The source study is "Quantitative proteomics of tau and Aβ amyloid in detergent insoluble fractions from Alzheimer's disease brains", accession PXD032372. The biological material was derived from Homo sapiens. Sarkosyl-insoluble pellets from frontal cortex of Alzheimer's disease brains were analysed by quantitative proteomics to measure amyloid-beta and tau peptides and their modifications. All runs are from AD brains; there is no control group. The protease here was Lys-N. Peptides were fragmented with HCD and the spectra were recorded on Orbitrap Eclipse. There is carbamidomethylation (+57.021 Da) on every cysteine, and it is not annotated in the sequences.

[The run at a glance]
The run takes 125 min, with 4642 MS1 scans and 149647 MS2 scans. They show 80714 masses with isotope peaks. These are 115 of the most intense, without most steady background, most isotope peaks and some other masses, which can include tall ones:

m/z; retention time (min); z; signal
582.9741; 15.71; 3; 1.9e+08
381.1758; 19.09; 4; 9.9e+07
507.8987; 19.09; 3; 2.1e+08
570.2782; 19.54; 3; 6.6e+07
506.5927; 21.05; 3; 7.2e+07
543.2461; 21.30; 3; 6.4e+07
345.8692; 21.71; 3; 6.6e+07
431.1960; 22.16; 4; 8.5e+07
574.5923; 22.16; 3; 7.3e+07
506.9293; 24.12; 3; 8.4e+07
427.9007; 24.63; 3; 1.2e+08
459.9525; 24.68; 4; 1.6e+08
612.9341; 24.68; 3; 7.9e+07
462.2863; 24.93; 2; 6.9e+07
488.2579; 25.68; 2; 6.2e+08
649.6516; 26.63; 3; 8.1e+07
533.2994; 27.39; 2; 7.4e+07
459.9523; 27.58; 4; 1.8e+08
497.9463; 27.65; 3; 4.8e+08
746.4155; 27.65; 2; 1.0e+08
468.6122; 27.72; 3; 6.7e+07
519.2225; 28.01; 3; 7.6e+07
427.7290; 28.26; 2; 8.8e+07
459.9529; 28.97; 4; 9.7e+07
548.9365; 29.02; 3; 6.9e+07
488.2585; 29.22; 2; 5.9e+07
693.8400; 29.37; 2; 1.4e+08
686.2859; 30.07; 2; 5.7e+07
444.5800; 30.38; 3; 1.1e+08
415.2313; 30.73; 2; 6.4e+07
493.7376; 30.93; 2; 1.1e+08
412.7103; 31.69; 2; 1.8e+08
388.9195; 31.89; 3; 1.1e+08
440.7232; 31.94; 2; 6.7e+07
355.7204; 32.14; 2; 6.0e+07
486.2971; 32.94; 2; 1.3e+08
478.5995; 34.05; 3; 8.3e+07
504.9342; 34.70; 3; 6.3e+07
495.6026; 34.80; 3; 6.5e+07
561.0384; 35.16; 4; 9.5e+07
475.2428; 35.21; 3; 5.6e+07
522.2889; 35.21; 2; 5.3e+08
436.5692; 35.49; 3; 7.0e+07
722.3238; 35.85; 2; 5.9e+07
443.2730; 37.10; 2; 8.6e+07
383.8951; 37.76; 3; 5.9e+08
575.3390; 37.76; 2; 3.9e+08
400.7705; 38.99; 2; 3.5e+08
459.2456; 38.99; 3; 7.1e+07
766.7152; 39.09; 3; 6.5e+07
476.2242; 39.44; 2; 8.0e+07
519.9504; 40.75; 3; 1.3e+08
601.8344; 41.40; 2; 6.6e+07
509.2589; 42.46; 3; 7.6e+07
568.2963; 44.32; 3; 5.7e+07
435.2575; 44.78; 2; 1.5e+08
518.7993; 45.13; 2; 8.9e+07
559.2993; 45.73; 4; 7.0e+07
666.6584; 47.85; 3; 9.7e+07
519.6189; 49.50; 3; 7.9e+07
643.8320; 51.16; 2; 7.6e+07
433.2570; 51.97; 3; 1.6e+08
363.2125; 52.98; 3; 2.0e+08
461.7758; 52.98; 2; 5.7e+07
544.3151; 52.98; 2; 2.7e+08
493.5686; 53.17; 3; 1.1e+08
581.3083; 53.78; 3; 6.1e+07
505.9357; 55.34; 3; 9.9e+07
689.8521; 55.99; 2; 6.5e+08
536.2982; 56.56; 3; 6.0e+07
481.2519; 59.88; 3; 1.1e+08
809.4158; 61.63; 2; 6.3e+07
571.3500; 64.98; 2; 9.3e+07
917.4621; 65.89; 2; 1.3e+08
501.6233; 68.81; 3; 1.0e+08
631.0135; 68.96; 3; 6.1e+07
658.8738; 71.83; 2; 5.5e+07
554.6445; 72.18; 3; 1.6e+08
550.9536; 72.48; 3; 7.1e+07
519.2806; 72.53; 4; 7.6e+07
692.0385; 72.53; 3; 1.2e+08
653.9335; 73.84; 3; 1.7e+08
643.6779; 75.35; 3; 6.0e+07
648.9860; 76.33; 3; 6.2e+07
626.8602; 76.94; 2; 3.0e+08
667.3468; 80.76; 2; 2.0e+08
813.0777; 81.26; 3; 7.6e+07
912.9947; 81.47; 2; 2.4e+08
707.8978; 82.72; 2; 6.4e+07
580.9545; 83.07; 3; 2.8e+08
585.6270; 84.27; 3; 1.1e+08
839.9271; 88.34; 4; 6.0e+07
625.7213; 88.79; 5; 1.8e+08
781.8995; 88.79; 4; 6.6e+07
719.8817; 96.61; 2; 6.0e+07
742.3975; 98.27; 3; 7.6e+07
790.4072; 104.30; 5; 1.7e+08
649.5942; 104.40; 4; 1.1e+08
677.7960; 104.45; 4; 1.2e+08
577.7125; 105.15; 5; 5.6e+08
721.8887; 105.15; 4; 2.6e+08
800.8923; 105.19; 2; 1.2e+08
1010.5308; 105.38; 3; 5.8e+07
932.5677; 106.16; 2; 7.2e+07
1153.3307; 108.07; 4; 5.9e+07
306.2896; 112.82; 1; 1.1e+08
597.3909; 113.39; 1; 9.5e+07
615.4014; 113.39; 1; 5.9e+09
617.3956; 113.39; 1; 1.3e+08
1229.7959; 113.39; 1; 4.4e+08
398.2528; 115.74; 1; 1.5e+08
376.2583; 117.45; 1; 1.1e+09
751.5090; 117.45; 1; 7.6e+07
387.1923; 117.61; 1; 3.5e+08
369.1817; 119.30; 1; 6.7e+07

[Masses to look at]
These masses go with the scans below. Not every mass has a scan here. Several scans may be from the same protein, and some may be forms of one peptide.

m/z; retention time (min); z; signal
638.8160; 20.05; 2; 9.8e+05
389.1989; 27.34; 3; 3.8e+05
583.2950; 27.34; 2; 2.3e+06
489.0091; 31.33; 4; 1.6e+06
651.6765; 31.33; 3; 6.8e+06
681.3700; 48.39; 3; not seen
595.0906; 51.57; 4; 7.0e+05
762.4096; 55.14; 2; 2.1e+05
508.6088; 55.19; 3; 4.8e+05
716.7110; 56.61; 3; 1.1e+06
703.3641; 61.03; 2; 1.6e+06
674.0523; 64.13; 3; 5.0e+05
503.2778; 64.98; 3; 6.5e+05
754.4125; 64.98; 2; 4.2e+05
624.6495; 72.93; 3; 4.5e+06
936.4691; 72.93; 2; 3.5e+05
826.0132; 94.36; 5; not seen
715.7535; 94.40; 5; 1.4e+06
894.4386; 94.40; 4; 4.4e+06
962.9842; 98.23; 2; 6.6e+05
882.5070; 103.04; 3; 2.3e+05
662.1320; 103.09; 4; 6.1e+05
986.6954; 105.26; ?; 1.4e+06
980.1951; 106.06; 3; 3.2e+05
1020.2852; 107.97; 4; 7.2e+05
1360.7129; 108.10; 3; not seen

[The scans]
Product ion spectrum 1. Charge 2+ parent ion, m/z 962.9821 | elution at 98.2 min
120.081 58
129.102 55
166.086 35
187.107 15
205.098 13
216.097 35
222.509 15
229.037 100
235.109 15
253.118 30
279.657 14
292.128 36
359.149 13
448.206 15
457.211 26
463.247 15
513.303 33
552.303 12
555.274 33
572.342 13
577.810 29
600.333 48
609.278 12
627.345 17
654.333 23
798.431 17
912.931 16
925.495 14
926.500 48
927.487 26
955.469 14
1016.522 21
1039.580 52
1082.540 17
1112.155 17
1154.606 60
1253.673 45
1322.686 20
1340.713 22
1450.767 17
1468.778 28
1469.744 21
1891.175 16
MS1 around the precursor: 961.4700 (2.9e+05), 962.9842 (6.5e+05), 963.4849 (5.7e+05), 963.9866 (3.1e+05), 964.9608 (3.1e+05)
Fragment ions:
m/z 166.086: y1
m/z 253.118: y2
m/z 457.211: y4
m/z 513.303: b5
m/z 600.333: b6
m/z 798.431: b8
m/z 926.500: b9
m/z 1039.580: b10
m/z 1154.606: b11
m/z 577.810: b11++
m/z 1253.673: b12
m/z 627.345: b12++
m/z 1340.713: b13
m/z 1468.778: b14
m/z 235.109: y2-H2O
m/z 292.128: y3-H2O
m/z 1322.686: b13-H2O
m/z 1450.767: b14-H2O
m/z 572.342: a6
m/z 187.107: int(VS)
m/z 205.098: int(FG)
m/z 216.097: int(SQ)
m/z 555.274: int(PTQID)
m/z 120.081: immonium F
Possible peptides:
1. KLGDVSPTQIDVSQFGSF [99%]
Protein: Microtubule-associated protein 1B (MAP1B, P46821)

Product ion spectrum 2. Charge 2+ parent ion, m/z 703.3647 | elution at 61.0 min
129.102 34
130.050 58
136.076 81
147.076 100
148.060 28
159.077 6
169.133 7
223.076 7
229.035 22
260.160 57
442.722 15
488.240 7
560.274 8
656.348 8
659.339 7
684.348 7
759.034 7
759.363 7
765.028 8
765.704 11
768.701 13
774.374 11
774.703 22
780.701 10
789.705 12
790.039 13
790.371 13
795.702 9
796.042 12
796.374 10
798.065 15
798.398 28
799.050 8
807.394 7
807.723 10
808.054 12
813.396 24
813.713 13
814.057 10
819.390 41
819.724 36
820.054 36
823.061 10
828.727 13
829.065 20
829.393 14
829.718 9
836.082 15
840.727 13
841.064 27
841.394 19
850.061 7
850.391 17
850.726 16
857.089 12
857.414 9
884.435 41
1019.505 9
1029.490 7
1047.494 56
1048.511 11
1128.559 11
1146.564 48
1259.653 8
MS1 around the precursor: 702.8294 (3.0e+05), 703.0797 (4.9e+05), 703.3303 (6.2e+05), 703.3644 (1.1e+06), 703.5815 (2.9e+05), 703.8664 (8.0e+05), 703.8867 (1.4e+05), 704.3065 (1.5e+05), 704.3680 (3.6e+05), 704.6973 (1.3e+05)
Fragment ions:
m/z 147.076: y1
m/z 260.160: y2
m/z 488.240: b4
m/z 684.348: b6
m/z 813.396: b7
m/z 884.435: b8
m/z 442.722: b8++
m/z 1047.494: b9
m/z 1146.564: b10
m/z 1259.653: b11
m/z 130.050: y1-NH3
m/z 796.374: b7-NH3
m/z 1029.490: b9-H2O
m/z 1128.559: b10-H2O
m/z 1019.505: a9
m/z 560.274: int(PVEAY)
m/z 659.339: int(PVEAYV)
m/z 136.076: immonium Y
Possible peptides:
1. KETEPVEAYVIQ [99%]
Protein: Microtubule-associated protein 1B (MAP1B, P46821)

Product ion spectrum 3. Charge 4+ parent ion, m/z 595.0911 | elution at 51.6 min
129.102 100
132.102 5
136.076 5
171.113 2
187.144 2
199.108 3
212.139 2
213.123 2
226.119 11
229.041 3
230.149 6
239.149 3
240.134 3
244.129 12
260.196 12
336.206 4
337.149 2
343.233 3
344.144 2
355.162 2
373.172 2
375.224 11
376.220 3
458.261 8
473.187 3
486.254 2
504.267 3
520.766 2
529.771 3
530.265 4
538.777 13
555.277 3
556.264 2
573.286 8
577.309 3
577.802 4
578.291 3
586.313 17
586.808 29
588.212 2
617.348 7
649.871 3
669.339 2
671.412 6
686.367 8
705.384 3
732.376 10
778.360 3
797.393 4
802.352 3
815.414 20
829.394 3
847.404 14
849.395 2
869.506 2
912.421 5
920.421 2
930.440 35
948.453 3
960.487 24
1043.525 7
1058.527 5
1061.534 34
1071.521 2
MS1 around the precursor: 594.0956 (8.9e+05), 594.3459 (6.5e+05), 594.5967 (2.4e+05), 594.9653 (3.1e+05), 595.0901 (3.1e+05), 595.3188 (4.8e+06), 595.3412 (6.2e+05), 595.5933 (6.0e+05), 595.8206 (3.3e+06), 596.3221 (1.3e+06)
Fragment ions:
m/z 376.220: y3
m/z 671.412: y6
m/z 336.206: y6++
m/z 869.506: y8
m/z 375.224: b10+++
m/z 705.384: b13++
m/z 458.261: y4-NH3
m/z 239.149: b2-H2O
m/z 240.134: b2-NH3
Possible peptides:
1. KQPLATQKDLTGQVPTPVVKQT [60%]
2. another sequence or form [40%]
Protein: Microtubule-associated protein 1B (MAP1B, P46821), if the peptide is right
Probably co-isolated: KTIDDLEDKL/2 at m/z 595.32, with y1 132.102, b2 230.149, y2 260.196, b3 343.233, y4 504.267, b5 573.286, y5 617.348, b6 686.367, y6 732.376, b7 815.414, y7 847.404, b8 930.440, y8 960.487, y9 1061.534

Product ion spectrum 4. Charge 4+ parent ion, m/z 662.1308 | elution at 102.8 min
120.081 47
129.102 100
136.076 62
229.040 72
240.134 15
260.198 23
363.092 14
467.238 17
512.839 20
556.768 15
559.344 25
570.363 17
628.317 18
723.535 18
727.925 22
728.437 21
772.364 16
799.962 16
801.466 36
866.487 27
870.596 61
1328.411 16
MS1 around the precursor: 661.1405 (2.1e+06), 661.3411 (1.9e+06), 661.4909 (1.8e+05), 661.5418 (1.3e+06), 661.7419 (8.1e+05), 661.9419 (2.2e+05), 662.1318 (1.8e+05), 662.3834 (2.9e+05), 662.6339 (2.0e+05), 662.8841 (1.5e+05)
Fragment ions:
m/z 260.198: y2
m/z 559.344: y5
m/z 801.466: y7
m/z 723.535: b6
m/z 870.596: b7
m/z 512.839: b9++
m/z 727.925: b13++
m/z 866.487: b15++
m/z 120.081: immonium F
m/z 136.076: immonium Y
Possible peptides:
1. KIIRVLFPGNSTQYNILEGLEKL [90%]
Protein: Microtubule-associated protein 1B (MAP1B, P46821)

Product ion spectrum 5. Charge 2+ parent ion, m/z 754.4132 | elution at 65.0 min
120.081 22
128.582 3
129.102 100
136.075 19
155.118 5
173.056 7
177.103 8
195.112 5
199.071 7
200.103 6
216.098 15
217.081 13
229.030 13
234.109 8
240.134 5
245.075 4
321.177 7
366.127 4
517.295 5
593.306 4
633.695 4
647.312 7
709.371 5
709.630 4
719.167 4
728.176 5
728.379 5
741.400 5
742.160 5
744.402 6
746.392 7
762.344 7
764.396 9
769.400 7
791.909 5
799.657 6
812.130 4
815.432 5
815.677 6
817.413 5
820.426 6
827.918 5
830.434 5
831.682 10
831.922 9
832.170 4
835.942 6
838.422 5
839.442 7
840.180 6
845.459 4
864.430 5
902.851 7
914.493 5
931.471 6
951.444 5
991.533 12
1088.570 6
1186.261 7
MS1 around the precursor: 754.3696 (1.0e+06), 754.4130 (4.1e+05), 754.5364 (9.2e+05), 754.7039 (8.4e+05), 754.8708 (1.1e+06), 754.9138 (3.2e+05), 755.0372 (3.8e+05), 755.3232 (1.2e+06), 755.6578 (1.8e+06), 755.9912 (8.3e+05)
Fragment ions:
m/z 321.177: y3
m/z 517.295: y5
m/z 764.396: b6
m/z 991.533: b8
m/z 1088.570: b9
m/z 647.312: b5-H2O
m/z 746.392: b6-H2O
m/z 136.075: immonium Y
Possible peptides:
1. KLEMYVLNPVKSS [90%]
Protein: Microtubule-associated protein 1B (MAP1B, P46821)

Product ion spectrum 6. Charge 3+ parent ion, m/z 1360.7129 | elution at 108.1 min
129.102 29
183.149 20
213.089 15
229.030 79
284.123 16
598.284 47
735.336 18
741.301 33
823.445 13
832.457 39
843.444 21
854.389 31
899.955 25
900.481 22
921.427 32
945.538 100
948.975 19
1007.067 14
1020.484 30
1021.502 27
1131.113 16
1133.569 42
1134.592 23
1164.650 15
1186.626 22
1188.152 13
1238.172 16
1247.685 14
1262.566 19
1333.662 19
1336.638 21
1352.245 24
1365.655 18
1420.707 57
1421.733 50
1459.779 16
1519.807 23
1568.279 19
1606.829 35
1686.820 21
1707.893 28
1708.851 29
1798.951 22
Fragment ions:
m/z 598.284: y6
m/z 735.336: y7
m/z 921.427: y8
m/z 1020.484: y9
m/z 1133.569: y10
m/z 1420.707: y13
m/z 1519.807: y14
m/z 1606.829: y15
m/z 1707.893: y16
m/z 832.457: b7
m/z 945.538: b8
m/z 1798.951: b16
m/z 899.955: b16++
m/z 1186.626: b21++
m/z 213.089: int(PN(+0.98))
Possible peptides:
1. KDKAEFILPN(+0.98)GQEVDLPISYLTSVSSLIVWHPANPAE via the M+1 peak [80%]
2. KDKAEFILPNGQEVDLPISYLTSVSSLIVWHPANPAE via the M+2 peak [5%]
3. another sequence or form [15%]
The extra dalton could be deamidation or an isotope peak.
Protein: Microtubule-associated protein 1B (MAP1B, P46821)

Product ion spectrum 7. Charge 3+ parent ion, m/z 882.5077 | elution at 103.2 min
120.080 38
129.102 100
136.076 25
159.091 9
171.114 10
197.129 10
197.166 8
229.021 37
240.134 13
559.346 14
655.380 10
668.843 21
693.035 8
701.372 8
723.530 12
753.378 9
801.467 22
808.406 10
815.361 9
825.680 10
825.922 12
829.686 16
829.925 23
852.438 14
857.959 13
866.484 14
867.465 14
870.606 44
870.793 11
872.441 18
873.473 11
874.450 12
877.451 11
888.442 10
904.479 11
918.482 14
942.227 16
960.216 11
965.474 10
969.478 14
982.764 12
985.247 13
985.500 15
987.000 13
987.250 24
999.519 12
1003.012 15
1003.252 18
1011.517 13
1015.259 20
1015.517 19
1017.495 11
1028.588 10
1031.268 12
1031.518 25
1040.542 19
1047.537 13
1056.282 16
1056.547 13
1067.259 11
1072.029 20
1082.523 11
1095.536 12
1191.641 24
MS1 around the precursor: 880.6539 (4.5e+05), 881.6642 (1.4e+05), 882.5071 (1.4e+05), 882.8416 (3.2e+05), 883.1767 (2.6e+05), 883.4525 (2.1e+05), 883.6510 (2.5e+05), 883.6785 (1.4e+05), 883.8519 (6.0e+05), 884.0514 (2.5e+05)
The same neutral mass as scan 4, at another charge and at about the same time. Recurring here: that scan's b6, b7, b15++, y5 and y7.
Fragment ions:
m/z 559.346: y5
m/z 801.467: y7
m/z 1028.588: y9
m/z 1191.641: y10
m/z 723.530: b6
m/z 870.606: b7
m/z 866.484: b15++
m/z 655.380: b12-NH3++
m/z 857.959: b15-NH3++
m/z 120.080: immonium F
m/z 136.076: immonium Y
Possible peptides:
1. KIIRVLFPGNSTQYNILEGLEKL [90%]
Protein: Microtubule-associated protein 1B (MAP1B, P46821)

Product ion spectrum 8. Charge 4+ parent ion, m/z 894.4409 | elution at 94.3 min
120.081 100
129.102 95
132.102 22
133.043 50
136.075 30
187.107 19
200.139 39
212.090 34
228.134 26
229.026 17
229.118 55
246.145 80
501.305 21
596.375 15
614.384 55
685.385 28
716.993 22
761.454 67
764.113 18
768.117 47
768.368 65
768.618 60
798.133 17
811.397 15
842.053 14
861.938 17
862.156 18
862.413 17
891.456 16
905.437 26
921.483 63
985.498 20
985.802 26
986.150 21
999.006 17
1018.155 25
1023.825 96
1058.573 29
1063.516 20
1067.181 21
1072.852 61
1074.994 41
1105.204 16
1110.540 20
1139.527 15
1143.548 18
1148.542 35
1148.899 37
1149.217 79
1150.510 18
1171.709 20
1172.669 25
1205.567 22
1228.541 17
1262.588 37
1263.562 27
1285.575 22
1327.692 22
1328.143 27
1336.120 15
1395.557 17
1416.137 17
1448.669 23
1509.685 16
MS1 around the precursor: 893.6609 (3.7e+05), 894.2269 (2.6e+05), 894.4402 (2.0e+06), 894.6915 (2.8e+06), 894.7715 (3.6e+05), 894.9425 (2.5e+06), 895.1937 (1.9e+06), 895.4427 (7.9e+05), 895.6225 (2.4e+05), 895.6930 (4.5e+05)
Fragment ions:
m/z 132.102: y1
m/z 246.145: y2
m/z 862.413: y29++++
m/z 200.139: b2
m/z 501.305: b5
m/z 614.384: b6
m/z 761.454: b7
m/z 921.483: b8
m/z 1448.669: b13
m/z 1023.825: b26+++
m/z 1072.852: b27+++
m/z 1110.540: b28+++
m/z 1148.542: b29+++
m/z 228.134: y2-H2O
m/z 229.118: y2-NH3
m/z 1205.567: y20-H2O++
m/z 596.375: b6-H2O
m/z 120.081: immonium F
m/z 133.043: immonium C(cam)
Possible peptides:
1. KASLTLFCPEEGDWKNSNLDRHNLQDFINI [90%]
Protein: Microtubule-associated protein 1B (MAP1B, P46821)

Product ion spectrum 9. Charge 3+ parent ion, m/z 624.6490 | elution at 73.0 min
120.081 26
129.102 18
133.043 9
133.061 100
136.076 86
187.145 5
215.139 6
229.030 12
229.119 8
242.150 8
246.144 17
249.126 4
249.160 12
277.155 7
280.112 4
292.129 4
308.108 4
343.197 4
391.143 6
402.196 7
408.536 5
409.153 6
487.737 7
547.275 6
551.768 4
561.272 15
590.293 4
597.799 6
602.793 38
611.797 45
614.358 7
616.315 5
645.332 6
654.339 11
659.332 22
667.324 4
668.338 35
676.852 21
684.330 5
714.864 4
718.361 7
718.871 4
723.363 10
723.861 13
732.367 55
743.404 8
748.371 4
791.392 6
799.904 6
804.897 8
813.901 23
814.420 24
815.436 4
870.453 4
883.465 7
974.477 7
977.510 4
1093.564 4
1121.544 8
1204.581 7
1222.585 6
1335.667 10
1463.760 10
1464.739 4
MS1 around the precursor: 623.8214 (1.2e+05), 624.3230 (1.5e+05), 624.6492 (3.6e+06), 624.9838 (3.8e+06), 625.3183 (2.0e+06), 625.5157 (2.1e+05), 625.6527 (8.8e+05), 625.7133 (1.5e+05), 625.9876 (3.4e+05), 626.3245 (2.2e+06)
Fragment ions:
m/z 133.061: y1
m/z 246.144: y2
m/z 614.358: b5
m/z 743.404: b6
m/z 974.477: b8
m/z 487.737: b8++
m/z 1121.544: b9
m/z 561.272: b9++
m/z 1222.585: b10
m/z 611.797: b10++
m/z 1335.667: b11
m/z 668.338: b11++
m/z 732.367: b12++
m/z 813.901: b13++
m/z 870.453: b14++
m/z 229.119: y2-NH3
m/z 1204.581: b10-H2O
m/z 602.793: b10-H2O++
m/z 659.332: b11-H2O++
m/z 723.363: b12-H2O++
m/z 723.861: b12-NH3++
m/z 804.897: b13-H2O++
m/z 187.145: int(TL-CO)
m/z 215.139: int(TL)
m/z 242.150: int(LQ)
m/z 249.160: int(YL-CO)
m/z 277.155: int(YL)
m/z 280.112: int(CF-CO)
m/z 292.129: int(QY)
m/z 308.108: int(CF)
m/z 343.197: int(TLQ)
m/z 391.143: int(CFT-H2O)
m/z 409.153: int(CFT)
m/z 120.081: immonium F
m/z 133.043: immonium C(cam)
m/z 136.076: immonium Y
Possible peptides:
1. KRSIEEACFTLQYLN [99%]
Protein: Microtubule-associated protein 1B (MAP1B, P46821)

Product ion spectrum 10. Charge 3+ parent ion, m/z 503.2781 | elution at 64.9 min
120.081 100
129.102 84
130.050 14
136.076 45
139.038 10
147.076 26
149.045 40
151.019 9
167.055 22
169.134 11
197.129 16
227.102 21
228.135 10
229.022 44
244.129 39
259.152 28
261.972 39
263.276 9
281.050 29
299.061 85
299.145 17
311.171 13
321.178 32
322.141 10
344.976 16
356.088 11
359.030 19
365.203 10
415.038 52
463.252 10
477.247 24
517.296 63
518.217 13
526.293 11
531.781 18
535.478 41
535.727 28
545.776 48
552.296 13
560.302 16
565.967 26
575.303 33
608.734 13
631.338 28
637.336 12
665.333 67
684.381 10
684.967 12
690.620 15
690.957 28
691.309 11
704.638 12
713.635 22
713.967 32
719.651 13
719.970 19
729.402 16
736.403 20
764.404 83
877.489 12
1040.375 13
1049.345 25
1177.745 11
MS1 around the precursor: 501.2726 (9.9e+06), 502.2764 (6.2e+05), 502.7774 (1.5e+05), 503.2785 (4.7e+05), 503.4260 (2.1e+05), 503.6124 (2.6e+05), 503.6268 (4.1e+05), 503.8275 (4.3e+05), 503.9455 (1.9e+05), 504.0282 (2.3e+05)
Same neutral mass as scan 5, in a different charge state and at about the same time. Shared peaks include that scan's b6, y3 and y5.
Fragment ions:
m/z 321.178: y3
m/z 517.296: y5
m/z 259.152: y5++
m/z 631.338: y6
m/z 665.333: b5
m/z 764.404: b6
m/z 877.489: b7
m/z 560.302: y10-H2O++
m/z 637.336: a5
m/z 736.403: a6
m/z 311.171: int(NPV)
m/z 136.076: immonium Y
Possible peptides:
1. KLEMYVLNPVKSS [90%]
Protein: Microtubule-associated protein 1B (MAP1B, P46821)

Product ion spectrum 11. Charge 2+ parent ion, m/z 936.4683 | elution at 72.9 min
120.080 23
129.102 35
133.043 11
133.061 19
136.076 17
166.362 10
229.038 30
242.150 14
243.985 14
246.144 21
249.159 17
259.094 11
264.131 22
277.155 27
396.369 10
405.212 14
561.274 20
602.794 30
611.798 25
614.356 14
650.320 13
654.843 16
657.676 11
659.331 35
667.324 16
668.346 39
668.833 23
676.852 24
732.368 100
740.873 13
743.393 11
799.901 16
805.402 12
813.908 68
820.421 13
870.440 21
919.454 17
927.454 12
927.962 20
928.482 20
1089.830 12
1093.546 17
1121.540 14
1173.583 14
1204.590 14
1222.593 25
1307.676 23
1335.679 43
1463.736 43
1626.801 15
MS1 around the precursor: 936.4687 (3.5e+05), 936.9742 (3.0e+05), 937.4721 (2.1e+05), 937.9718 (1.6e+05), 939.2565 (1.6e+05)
Same neutral mass as scan 9, at another charge and at about the same time. Recurring here: scan 9's b10++, b11, b11++, b12++, b13++, b14++, y1 and y2.
Fragment ions:
m/z 133.061: y1
m/z 246.144: y2
m/z 614.356: b5
m/z 743.393: b6
m/z 1121.540: b9
m/z 561.274: b9++
m/z 1222.593: b10
m/z 611.798: b10++
m/z 1335.679: b11
m/z 668.346: b11++
m/z 1463.736: b12
m/z 732.368: b12++
m/z 1626.801: b13
m/z 813.908: b13++
m/z 870.440: b14++
m/z 1204.590: b10-H2O
m/z 602.794: b10-H2O++
m/z 659.331: b11-H2O++
m/z 805.402: b13-NH3++
m/z 1093.546: a9
m/z 1307.676: a11
m/z 927.454: precursor-H2O++
m/z 927.962: precursor-NH3++
m/z 242.150: int(LQ)
m/z 249.159: int(YL-CO)
m/z 259.094: int(EE)
m/z 277.155: int(YL)
m/z 405.212: int(LQY)
m/z 120.080: immonium F
m/z 133.043: immonium C(cam)
m/z 136.076: immonium Y
Possible peptides:
1. KRSIEEACFTLQYLN [99%]
Protein: Microtubule-associated protein 1B (MAP1B, P46821)

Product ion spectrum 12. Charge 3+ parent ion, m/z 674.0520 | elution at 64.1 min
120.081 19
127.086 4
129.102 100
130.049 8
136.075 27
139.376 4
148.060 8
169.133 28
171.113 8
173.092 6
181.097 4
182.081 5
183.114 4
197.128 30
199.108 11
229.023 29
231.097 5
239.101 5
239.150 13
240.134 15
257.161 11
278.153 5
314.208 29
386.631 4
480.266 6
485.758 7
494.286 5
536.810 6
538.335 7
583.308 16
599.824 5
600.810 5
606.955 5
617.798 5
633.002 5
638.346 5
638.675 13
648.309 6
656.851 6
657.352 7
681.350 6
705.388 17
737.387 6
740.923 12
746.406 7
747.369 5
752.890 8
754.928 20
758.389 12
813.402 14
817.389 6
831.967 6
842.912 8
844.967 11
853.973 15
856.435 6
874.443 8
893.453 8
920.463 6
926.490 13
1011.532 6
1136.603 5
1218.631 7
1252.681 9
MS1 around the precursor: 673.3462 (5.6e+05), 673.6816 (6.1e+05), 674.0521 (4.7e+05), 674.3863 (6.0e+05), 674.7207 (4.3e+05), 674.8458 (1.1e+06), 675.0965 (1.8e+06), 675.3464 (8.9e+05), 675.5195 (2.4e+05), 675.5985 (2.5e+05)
Fragment ions:
m/z 314.208: y3
m/z 257.161: b2
m/z 538.335: b5
m/z 705.388: b13++
m/z 754.928: b14++
m/z 853.973: b16++
m/z 239.150: b2-H2O
m/z 240.134: b2-NH3
m/z 120.081: b2-H2O++
m/z 746.406: b14-NH3++
m/z 844.967: b16-H2O++
Possible peptides:
1. KQPLATQKDLTGQVPTPVV [90%]
Protein: Microtubule-associated protein 1B (MAP1B, P46821)

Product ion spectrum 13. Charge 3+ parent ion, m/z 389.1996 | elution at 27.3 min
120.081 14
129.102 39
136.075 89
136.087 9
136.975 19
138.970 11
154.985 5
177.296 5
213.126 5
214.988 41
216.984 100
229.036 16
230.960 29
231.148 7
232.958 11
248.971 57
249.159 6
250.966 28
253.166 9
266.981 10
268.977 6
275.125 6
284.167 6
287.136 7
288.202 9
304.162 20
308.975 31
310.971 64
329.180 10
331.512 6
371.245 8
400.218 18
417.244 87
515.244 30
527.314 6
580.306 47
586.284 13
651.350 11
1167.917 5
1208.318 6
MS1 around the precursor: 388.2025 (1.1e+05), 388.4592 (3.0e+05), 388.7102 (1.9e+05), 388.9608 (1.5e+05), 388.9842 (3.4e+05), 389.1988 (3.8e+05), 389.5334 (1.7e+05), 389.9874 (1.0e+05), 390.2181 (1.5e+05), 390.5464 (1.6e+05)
Fragment ions:
m/z 304.162: y2
m/z 417.244: y3
m/z 580.306: y4
m/z 651.350: y5
m/z 329.180: b3
m/z 400.218: b4
m/z 515.244: b5
m/z 586.284: b6
m/z 287.136: y2-NH3
m/z 136.075: immonium Y
Possible peptides:
1. KAEADAYIRE [99%]
Protein: Microtubule-associated protein 1B (MAP1B, P46821)

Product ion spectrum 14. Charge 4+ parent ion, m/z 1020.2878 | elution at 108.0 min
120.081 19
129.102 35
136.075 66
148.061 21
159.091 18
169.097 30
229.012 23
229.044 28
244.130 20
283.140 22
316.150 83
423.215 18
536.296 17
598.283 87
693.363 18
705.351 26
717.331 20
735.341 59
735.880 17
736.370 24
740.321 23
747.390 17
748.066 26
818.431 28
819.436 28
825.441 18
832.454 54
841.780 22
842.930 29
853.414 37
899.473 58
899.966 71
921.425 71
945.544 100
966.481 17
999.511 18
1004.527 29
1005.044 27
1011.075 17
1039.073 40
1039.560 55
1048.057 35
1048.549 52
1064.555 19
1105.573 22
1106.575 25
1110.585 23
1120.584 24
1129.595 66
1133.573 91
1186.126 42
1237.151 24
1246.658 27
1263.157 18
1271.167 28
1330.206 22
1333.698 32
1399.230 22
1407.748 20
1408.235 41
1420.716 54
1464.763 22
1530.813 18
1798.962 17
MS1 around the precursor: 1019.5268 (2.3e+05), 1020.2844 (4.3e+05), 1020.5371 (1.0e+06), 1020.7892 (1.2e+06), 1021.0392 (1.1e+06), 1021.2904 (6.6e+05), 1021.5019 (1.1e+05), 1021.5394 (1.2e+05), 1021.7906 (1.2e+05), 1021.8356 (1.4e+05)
Fragment ions:
m/z 148.061: y1
m/z 316.150: y3
m/z 598.283: y6
m/z 735.341: y7
m/z 921.425: y8
m/z 1133.573: y10
m/z 1246.658: y11
m/z 1333.698: y12
m/z 1420.716: y13
m/z 244.130: b2
m/z 832.454: b7
m/z 945.544: b8
m/z 735.880: b13++
m/z 842.930: b15++
m/z 899.473: b16++
m/z 1004.527: b18++
m/z 1048.057: b19++
m/z 1129.595: b20++
m/z 1186.126: b21++
m/z 717.331: y7-H2O
m/z 1039.560: b19-NH3++
m/z 1120.584: b20-H2O++
m/z 1271.167: b23-H2O++
m/z 1407.748: b26-H2O++
m/z 1408.235: b26-NH3++
m/z 1464.763: b27-NH3++
m/z 169.097: int(PA)
m/z 283.140: int(PAN)
m/z 423.215: int(VWH)
m/z 536.296: int(IVWH)
m/z 120.081: immonium F
m/z 136.075: immonium Y
m/z 159.091: immonium W
Possible peptides:
1. KDKAEFILPNGQEVDLPISYLTSVSSLIVWHPANPAE [99%]
Protein: Microtubule-associated protein 1B (MAP1B, P46821)

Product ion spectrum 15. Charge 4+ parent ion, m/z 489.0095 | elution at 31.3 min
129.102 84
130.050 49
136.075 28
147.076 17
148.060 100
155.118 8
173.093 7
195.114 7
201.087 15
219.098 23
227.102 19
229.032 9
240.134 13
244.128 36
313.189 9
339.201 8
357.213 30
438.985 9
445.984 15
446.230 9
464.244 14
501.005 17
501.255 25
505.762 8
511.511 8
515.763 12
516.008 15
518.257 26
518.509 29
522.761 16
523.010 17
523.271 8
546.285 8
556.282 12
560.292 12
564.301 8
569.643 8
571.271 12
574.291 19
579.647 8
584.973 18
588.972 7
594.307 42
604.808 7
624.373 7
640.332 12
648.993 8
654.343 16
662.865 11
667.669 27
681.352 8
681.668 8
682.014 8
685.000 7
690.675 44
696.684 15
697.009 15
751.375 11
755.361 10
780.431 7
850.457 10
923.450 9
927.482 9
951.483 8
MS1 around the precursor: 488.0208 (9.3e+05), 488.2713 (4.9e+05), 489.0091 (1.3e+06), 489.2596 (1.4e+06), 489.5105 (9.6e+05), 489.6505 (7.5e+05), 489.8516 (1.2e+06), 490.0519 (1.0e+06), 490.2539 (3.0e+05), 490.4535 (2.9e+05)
Fragment ions:
m/z 148.060: y1
m/z 219.098: y2
m/z 357.213: b3
m/z 927.482: b8
m/z 464.244: b8++
m/z 556.282: b10++
m/z 604.808: b11++
m/z 654.343: b12++
m/z 130.050: y1-H2O
m/z 201.087: y2-H2O
m/z 240.134: b2-H2O
m/z 339.201: b3-H2O
m/z 780.431: b7-H2O
m/z 313.189: int(PSK)
m/z 571.271: int(PSKEE)
m/z 624.373: int(PVKAEV)
Possible peptides:
1. KEVPSKEEPSPVKAEVAE [90%]
Protein: Microtubule-associated protein 1B (MAP1B, P46821)

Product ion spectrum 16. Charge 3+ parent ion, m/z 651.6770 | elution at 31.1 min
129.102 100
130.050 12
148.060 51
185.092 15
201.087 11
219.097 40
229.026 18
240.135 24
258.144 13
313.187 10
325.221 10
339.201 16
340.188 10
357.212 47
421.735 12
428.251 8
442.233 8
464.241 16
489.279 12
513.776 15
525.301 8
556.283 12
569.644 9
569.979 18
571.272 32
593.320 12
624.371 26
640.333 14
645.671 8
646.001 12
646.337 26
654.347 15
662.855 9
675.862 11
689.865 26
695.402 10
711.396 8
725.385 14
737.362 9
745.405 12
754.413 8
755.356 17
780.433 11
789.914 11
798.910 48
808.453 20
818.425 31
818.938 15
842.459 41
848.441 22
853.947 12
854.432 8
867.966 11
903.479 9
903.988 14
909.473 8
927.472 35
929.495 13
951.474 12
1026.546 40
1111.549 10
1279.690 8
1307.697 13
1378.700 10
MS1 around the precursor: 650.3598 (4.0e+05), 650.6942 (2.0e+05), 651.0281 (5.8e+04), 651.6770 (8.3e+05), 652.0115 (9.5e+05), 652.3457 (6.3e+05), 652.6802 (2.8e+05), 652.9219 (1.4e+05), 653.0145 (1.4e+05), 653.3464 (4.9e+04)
Same neutral mass as scan 15, at another charge and at about the same time. Shared peaks include that scan's b3, b8, b8++, b10++, b12++, y1 and y2.
Fragment ions:
m/z 148.060: y1
m/z 219.097: y2
m/z 646.337: y6
m/z 745.405: y7
m/z 842.459: y8
m/z 421.735: y8++
m/z 929.495: y9
m/z 1026.546: y10
m/z 513.776: y10++
m/z 798.910: y15++
m/z 848.441: y16++
m/z 258.144: b2
m/z 357.212: b3
m/z 927.472: b8
m/z 464.241: b8++
m/z 1111.549: b10
m/z 556.283: b10++
m/z 1307.697: b12
m/z 654.347: b12++
m/z 818.425: b15++
m/z 867.966: b16++
m/z 903.479: b17++
m/z 130.050: y1-H2O
m/z 201.087: y2-H2O
m/z 240.135: b2-H2O
m/z 339.201: b3-H2O
m/z 340.188: b3-NH3
m/z 780.433: b7-H2O
m/z 909.473: b8-H2O
m/z 1279.690: a12
m/z 645.671: precursor-H2O+++
m/z 646.001: precursor-NH3+++
m/z 185.092: int(PS)
m/z 313.187: int(PSK)
m/z 325.221: int(PVK)
m/z 428.251: int(VKAE)
m/z 525.301: int(PVKAE)
m/z 571.272: int(PSKEE)
m/z 624.371: int(PVKAEV)
m/z 903.988: b17++ isotope
Possible peptides:
1. KEVPSKEEPSPVKAEVAE [99%]
Protein: Microtubule-associated protein 1B (MAP1B, P46821)

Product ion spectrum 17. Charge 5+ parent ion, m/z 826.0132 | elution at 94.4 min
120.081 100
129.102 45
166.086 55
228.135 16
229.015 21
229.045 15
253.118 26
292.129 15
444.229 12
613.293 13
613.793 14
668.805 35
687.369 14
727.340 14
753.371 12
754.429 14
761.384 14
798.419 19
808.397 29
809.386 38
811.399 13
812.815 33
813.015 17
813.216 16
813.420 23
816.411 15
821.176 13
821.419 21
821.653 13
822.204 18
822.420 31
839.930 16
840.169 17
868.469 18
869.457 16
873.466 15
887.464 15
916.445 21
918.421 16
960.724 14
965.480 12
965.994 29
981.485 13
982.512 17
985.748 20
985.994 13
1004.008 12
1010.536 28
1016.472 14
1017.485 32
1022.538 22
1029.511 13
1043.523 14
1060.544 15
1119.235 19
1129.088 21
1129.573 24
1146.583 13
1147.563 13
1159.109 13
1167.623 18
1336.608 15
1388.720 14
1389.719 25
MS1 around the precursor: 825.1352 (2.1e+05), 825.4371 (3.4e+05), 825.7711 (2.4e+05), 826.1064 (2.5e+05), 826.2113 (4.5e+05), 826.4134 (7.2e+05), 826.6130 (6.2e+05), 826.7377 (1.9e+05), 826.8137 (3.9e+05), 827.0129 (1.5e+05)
Fragment ions:
m/z 166.086: y1
m/z 253.118: y2
m/z 813.420: y22+++
m/z 129.102: b2++
m/z 687.369: b6
m/z 816.411: b7
m/z 887.464: b8
m/z 444.229: b8++
m/z 1336.608: b12
m/z 668.805: b12++
m/z 809.386: b15++
m/z 1119.235: b31+++
m/z 292.129: y3-H2O
m/z 753.371: y7-H2O
m/z 981.485: y9-H2O
m/z 228.135: b4-H2O++
m/z 1016.472: b9-H2O
m/z 813.216: precursor-CH4SO^5
m/z 822.420: precursor-H2O^5
m/z 120.081: immonium F
Possible peptides:
1. KKTDDVEAM(+15.99)SSQPALALDERKLGDVSPTQIDVSQFGSF [90%]
Protein: Microtubule-associated protein 1B (MAP1B, P46821)

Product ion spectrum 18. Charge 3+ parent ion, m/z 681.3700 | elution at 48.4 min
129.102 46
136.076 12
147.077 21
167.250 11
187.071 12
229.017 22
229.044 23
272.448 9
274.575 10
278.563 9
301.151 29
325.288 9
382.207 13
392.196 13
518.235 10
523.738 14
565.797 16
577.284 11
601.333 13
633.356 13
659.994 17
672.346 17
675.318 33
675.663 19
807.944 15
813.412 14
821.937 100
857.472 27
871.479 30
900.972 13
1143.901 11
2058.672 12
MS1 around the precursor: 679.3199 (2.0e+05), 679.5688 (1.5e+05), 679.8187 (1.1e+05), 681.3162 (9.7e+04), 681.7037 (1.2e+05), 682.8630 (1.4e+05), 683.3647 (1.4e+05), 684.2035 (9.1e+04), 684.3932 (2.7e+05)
Fragment ions:
m/z 147.077: y1
m/z 301.151: y3
m/z 900.972: y16++
m/z 821.937: b14++
m/z 871.479: b15++
m/z 187.071: y2-NH3
m/z 382.207: y4-H2O
Possible peptides:
1. KLFVSRHSARFSPEVPGQ [60%]
2. another sequence or form [40%]
Protein: Microtubule-associated protein 1B (MAP1B, P46821), if the peptide is right

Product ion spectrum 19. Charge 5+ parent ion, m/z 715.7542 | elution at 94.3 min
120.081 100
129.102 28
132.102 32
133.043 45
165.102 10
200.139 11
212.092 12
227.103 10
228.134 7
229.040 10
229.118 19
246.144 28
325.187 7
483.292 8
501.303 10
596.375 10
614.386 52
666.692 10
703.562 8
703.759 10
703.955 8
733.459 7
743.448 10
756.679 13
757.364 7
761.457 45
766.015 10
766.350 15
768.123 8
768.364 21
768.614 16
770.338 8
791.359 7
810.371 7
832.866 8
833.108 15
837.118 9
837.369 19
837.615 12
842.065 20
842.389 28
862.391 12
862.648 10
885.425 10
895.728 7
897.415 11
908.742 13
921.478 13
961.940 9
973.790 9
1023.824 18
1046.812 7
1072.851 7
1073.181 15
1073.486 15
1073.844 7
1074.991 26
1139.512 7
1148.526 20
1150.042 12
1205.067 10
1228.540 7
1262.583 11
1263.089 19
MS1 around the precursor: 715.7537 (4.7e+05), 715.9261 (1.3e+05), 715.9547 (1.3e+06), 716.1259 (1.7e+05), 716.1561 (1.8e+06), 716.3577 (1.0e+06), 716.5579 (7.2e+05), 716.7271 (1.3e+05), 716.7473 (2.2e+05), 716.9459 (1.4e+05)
The same neutral mass as scan 8, in a different charge state and at about the same time. Recurring here: that scan's b5, b6, b7, b8, b26+++, b27+++, y1 and y2.
Fragment ions:
m/z 132.102: y1
m/z 246.144: y2
m/z 885.425: y22+++
m/z 200.139: b2
m/z 501.303: b5
m/z 614.386: b6
m/z 761.457: b7
m/z 921.478: b8
m/z 1023.824: b26+++
m/z 1072.851: b27+++
m/z 228.134: y2-H2O
m/z 229.118: y2-NH3
m/z 483.292: b5-H2O
m/z 596.375: b6-H2O
m/z 743.448: b7-H2O
m/z 733.459: a7
m/z 120.081: immonium F
m/z 133.043: immonium C(cam)
m/z 1073.181: b27+++ isotope
Possible peptides:
1. KASLTLFCPEEGDWKNSNLDRHNLQDFINI [90%]
Protein: Microtubule-associated protein 1B (MAP1B, P46821)

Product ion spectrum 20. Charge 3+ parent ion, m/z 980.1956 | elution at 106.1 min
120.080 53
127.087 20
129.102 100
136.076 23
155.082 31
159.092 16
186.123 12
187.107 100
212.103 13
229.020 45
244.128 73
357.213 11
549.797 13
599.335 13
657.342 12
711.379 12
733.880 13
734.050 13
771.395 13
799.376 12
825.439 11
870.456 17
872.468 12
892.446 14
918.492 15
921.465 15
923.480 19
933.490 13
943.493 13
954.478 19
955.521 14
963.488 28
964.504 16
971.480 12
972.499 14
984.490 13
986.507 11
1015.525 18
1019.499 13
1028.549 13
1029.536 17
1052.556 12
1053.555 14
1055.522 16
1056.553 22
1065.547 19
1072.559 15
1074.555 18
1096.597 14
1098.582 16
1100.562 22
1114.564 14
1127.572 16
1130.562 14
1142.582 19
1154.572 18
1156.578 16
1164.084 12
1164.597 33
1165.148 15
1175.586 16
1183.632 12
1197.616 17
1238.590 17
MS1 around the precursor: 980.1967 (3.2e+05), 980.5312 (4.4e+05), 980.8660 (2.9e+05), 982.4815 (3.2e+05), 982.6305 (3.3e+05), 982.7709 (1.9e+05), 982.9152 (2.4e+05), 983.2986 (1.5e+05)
Fragment ions:
m/z 187.107: y2
m/z 244.128: y3
m/z 357.213: y4
m/z 1183.632: y14
m/z 955.521: b10
m/z 1164.084: b27++
Possible peptides:
1. KEGKAAEAVAAAVGTGATTAAVMAAAGIAAIGPA [60%]
2. another sequence or form [40%]
Protein: Microtubule-associated protein 1B (MAP1B, P46821), if the peptide is right

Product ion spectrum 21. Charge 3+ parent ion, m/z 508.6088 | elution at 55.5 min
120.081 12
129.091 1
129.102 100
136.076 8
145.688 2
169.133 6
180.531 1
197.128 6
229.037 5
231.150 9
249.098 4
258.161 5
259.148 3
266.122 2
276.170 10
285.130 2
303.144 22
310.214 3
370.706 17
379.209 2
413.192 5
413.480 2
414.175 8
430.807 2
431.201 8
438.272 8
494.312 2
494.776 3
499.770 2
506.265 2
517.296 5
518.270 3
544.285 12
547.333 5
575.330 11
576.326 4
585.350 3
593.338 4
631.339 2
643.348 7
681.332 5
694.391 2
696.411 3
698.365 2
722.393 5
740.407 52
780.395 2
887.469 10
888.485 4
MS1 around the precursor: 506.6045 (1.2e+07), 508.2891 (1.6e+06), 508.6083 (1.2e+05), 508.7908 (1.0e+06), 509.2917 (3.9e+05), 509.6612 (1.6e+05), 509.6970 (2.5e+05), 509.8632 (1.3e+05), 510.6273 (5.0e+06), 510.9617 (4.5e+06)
Relative to scan 10, this peptide measures about 15.99 Da heavier. The peaks in common include scan 10's y5, y5++ and y6. Moved by the same mass: that scan's b5 to 681.332, b6 to 780.395.
Fragment ions:
m/z 517.296: y5
m/z 259.148: y5++
m/z 631.339: y6
m/z 698.365: y12++
m/z 518.270: b4
m/z 681.332: b5
m/z 780.395: b6
m/z 494.776: y9-H2O++
m/z 544.285: b9-NH3++
m/z 136.076: immonium Y
Possible peptides:
1. KLEM(+15.99)YVLNPVKSS [90%]
Protein: Microtubule-associated protein 1B (MAP1B, P46821)

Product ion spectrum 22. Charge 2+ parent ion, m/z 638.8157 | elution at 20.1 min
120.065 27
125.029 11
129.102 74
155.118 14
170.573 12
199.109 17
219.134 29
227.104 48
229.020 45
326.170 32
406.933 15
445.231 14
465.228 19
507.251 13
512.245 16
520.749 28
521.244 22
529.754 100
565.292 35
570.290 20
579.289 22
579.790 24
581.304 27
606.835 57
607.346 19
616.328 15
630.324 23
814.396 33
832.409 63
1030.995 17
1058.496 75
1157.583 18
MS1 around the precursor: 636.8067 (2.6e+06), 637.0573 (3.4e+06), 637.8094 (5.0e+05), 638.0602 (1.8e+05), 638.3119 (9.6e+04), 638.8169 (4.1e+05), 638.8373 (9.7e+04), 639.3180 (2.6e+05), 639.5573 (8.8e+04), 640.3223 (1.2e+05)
Fragment ions:
m/z 120.065: y1
m/z 219.134: y2
m/z 445.231: y4
m/z 832.409: b7
m/z 465.228: b8++
m/z 1058.496: b9
m/z 529.754: b9++
m/z 1157.583: b10
m/z 579.289: b10++
m/z 814.396: b7-H2O
m/z 520.749: b9-H2O++
m/z 521.244: b9-NH3++
m/z 570.290: b10-H2O++
m/z 199.109: int(TP)
m/z 227.104: int(PE)
m/z 326.170: int(PEV)
m/z 579.790: b10++ isotope
Possible peptides:
1. KESKEETPEVT [90%]
Protein: Microtubule-associated protein 1B (MAP1B, P46821)

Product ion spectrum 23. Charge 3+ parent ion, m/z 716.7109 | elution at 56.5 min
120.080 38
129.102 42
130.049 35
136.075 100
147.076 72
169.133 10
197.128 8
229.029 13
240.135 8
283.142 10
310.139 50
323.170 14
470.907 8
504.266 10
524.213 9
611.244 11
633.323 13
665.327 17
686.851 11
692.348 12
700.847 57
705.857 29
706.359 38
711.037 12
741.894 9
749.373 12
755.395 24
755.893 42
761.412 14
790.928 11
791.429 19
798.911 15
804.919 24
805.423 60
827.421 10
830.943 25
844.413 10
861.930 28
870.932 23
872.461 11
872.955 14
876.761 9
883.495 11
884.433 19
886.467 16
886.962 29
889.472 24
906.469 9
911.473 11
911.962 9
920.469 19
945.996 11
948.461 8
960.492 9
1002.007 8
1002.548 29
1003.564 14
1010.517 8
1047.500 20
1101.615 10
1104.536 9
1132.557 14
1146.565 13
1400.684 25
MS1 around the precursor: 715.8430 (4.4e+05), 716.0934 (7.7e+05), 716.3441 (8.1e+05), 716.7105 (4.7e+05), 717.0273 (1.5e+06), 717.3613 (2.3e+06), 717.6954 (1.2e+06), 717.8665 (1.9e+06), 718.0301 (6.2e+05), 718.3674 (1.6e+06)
Relative to scan 2, this peptide measures about 742.40 Da heavier. Recurring here: scan 2's b8, b9 and b10. Shifted by that mass: that scan's y1 to 889.472 (y7 here), y2 to 1002.548 (y8 here).
Fragment ions:
m/z 633.323: y5
m/z 761.412: y6
m/z 889.472: y7
m/z 1002.548: y8
m/z 1101.615: y9
m/z 830.943: y14++
m/z 945.996: y16++
m/z 1010.517: y17++
m/z 884.433: b8
m/z 1047.500: b9
m/z 1146.565: b10
m/z 872.461: y7-NH3
m/z 886.467: y15-H2O++
m/z 886.962: y15-NH3++
m/z 1002.007: y17-NH3++
m/z 240.135: b2-H2O
m/z 711.037: precursor-NH3+++
m/z 136.075: immonium Y
Possible peptides:
1. KETEPVEAYVIQKEREVT [99%]
Protein: Microtubule-associated protein 1B (MAP1B, P46821)

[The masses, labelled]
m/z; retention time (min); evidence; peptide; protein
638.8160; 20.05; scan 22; KESKEETPEVT; MAP1B
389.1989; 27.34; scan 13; KAEADAYIRE; MAP1B
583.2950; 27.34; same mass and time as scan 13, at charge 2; KAEADAYIRE; MAP1B
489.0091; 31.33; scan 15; KEVPSKEEPSPVKAEVAE; MAP1B
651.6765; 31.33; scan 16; KEVPSKEEPSPVKAEVAE; MAP1B
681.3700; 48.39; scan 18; KLFVSRHSARFSPEVPGQ (uncertain); MAP1B, if the peptide is right
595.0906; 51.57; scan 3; KQPLATQKDLTGQVPTPVVKQT (uncertain); MAP1B, if the peptide is right
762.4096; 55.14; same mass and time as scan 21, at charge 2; KLEM(+15.99)YVLNPVKSS; MAP1B
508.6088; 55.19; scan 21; KLEM(+15.99)YVLNPVKSS; MAP1B
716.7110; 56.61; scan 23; KETEPVEAYVIQKEREVT; MAP1B
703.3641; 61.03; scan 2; KETEPVEAYVIQ; MAP1B
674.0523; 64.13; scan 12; KQPLATQKDLTGQVPTPVV; MAP1B
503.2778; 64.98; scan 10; KLEMYVLNPVKSS; MAP1B
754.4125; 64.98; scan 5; KLEMYVLNPVKSS; MAP1B
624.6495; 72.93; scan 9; KRSIEEACFTLQYLN; MAP1B
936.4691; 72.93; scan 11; KRSIEEACFTLQYLN; MAP1B
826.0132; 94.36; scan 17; KKTDDVEAM(+15.99)SSQPALALDERKLGDVSPTQIDVSQFGSF; MAP1B
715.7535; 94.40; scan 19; KASLTLFCPEEGDWKNSNLDRHNLQDFINI; MAP1B
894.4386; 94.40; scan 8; KASLTLFCPEEGDWKNSNLDRHNLQDFINI; MAP1B
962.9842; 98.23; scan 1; KLGDVSPTQIDVSQFGSF; MAP1B
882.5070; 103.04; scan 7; KIIRVLFPGNSTQYNILEGLEKL; MAP1B
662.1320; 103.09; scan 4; KIIRVLFPGNSTQYNILEGLEKL; MAP1B
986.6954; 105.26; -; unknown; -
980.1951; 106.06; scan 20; KEGKAAEAVAAAVGTGATTAAVMAAAGIAAIGPA (uncertain); MAP1B, if the peptide is right
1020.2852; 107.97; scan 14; KDKAEFILPNGQEVDLPISYLTSVSSLIVWHPANPAE; MAP1B
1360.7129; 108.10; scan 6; KDKAEFILPN(+0.98)GQEVDLPISYLTSVSSLIVWHPANPAE via the M+1 peak (uncertain); MAP1B

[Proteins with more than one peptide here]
- Scans 1, 2, 4, 5, 6, 7, 8, 9, 10, 11, 12, 13, 14, 15, 16, 17, 19, 21, 22 and 23: 13 peptides of Microtubule-associated protein 1B (MAP1B, P46821). These scans cover residues 183-212, 375-389, 419-431, 446-505, 512-530, 559-569, 605-622, 868-885, 979-988 and 1476-1513 of its 2468 residues. Scans 3, 18 and 20 may belong here too.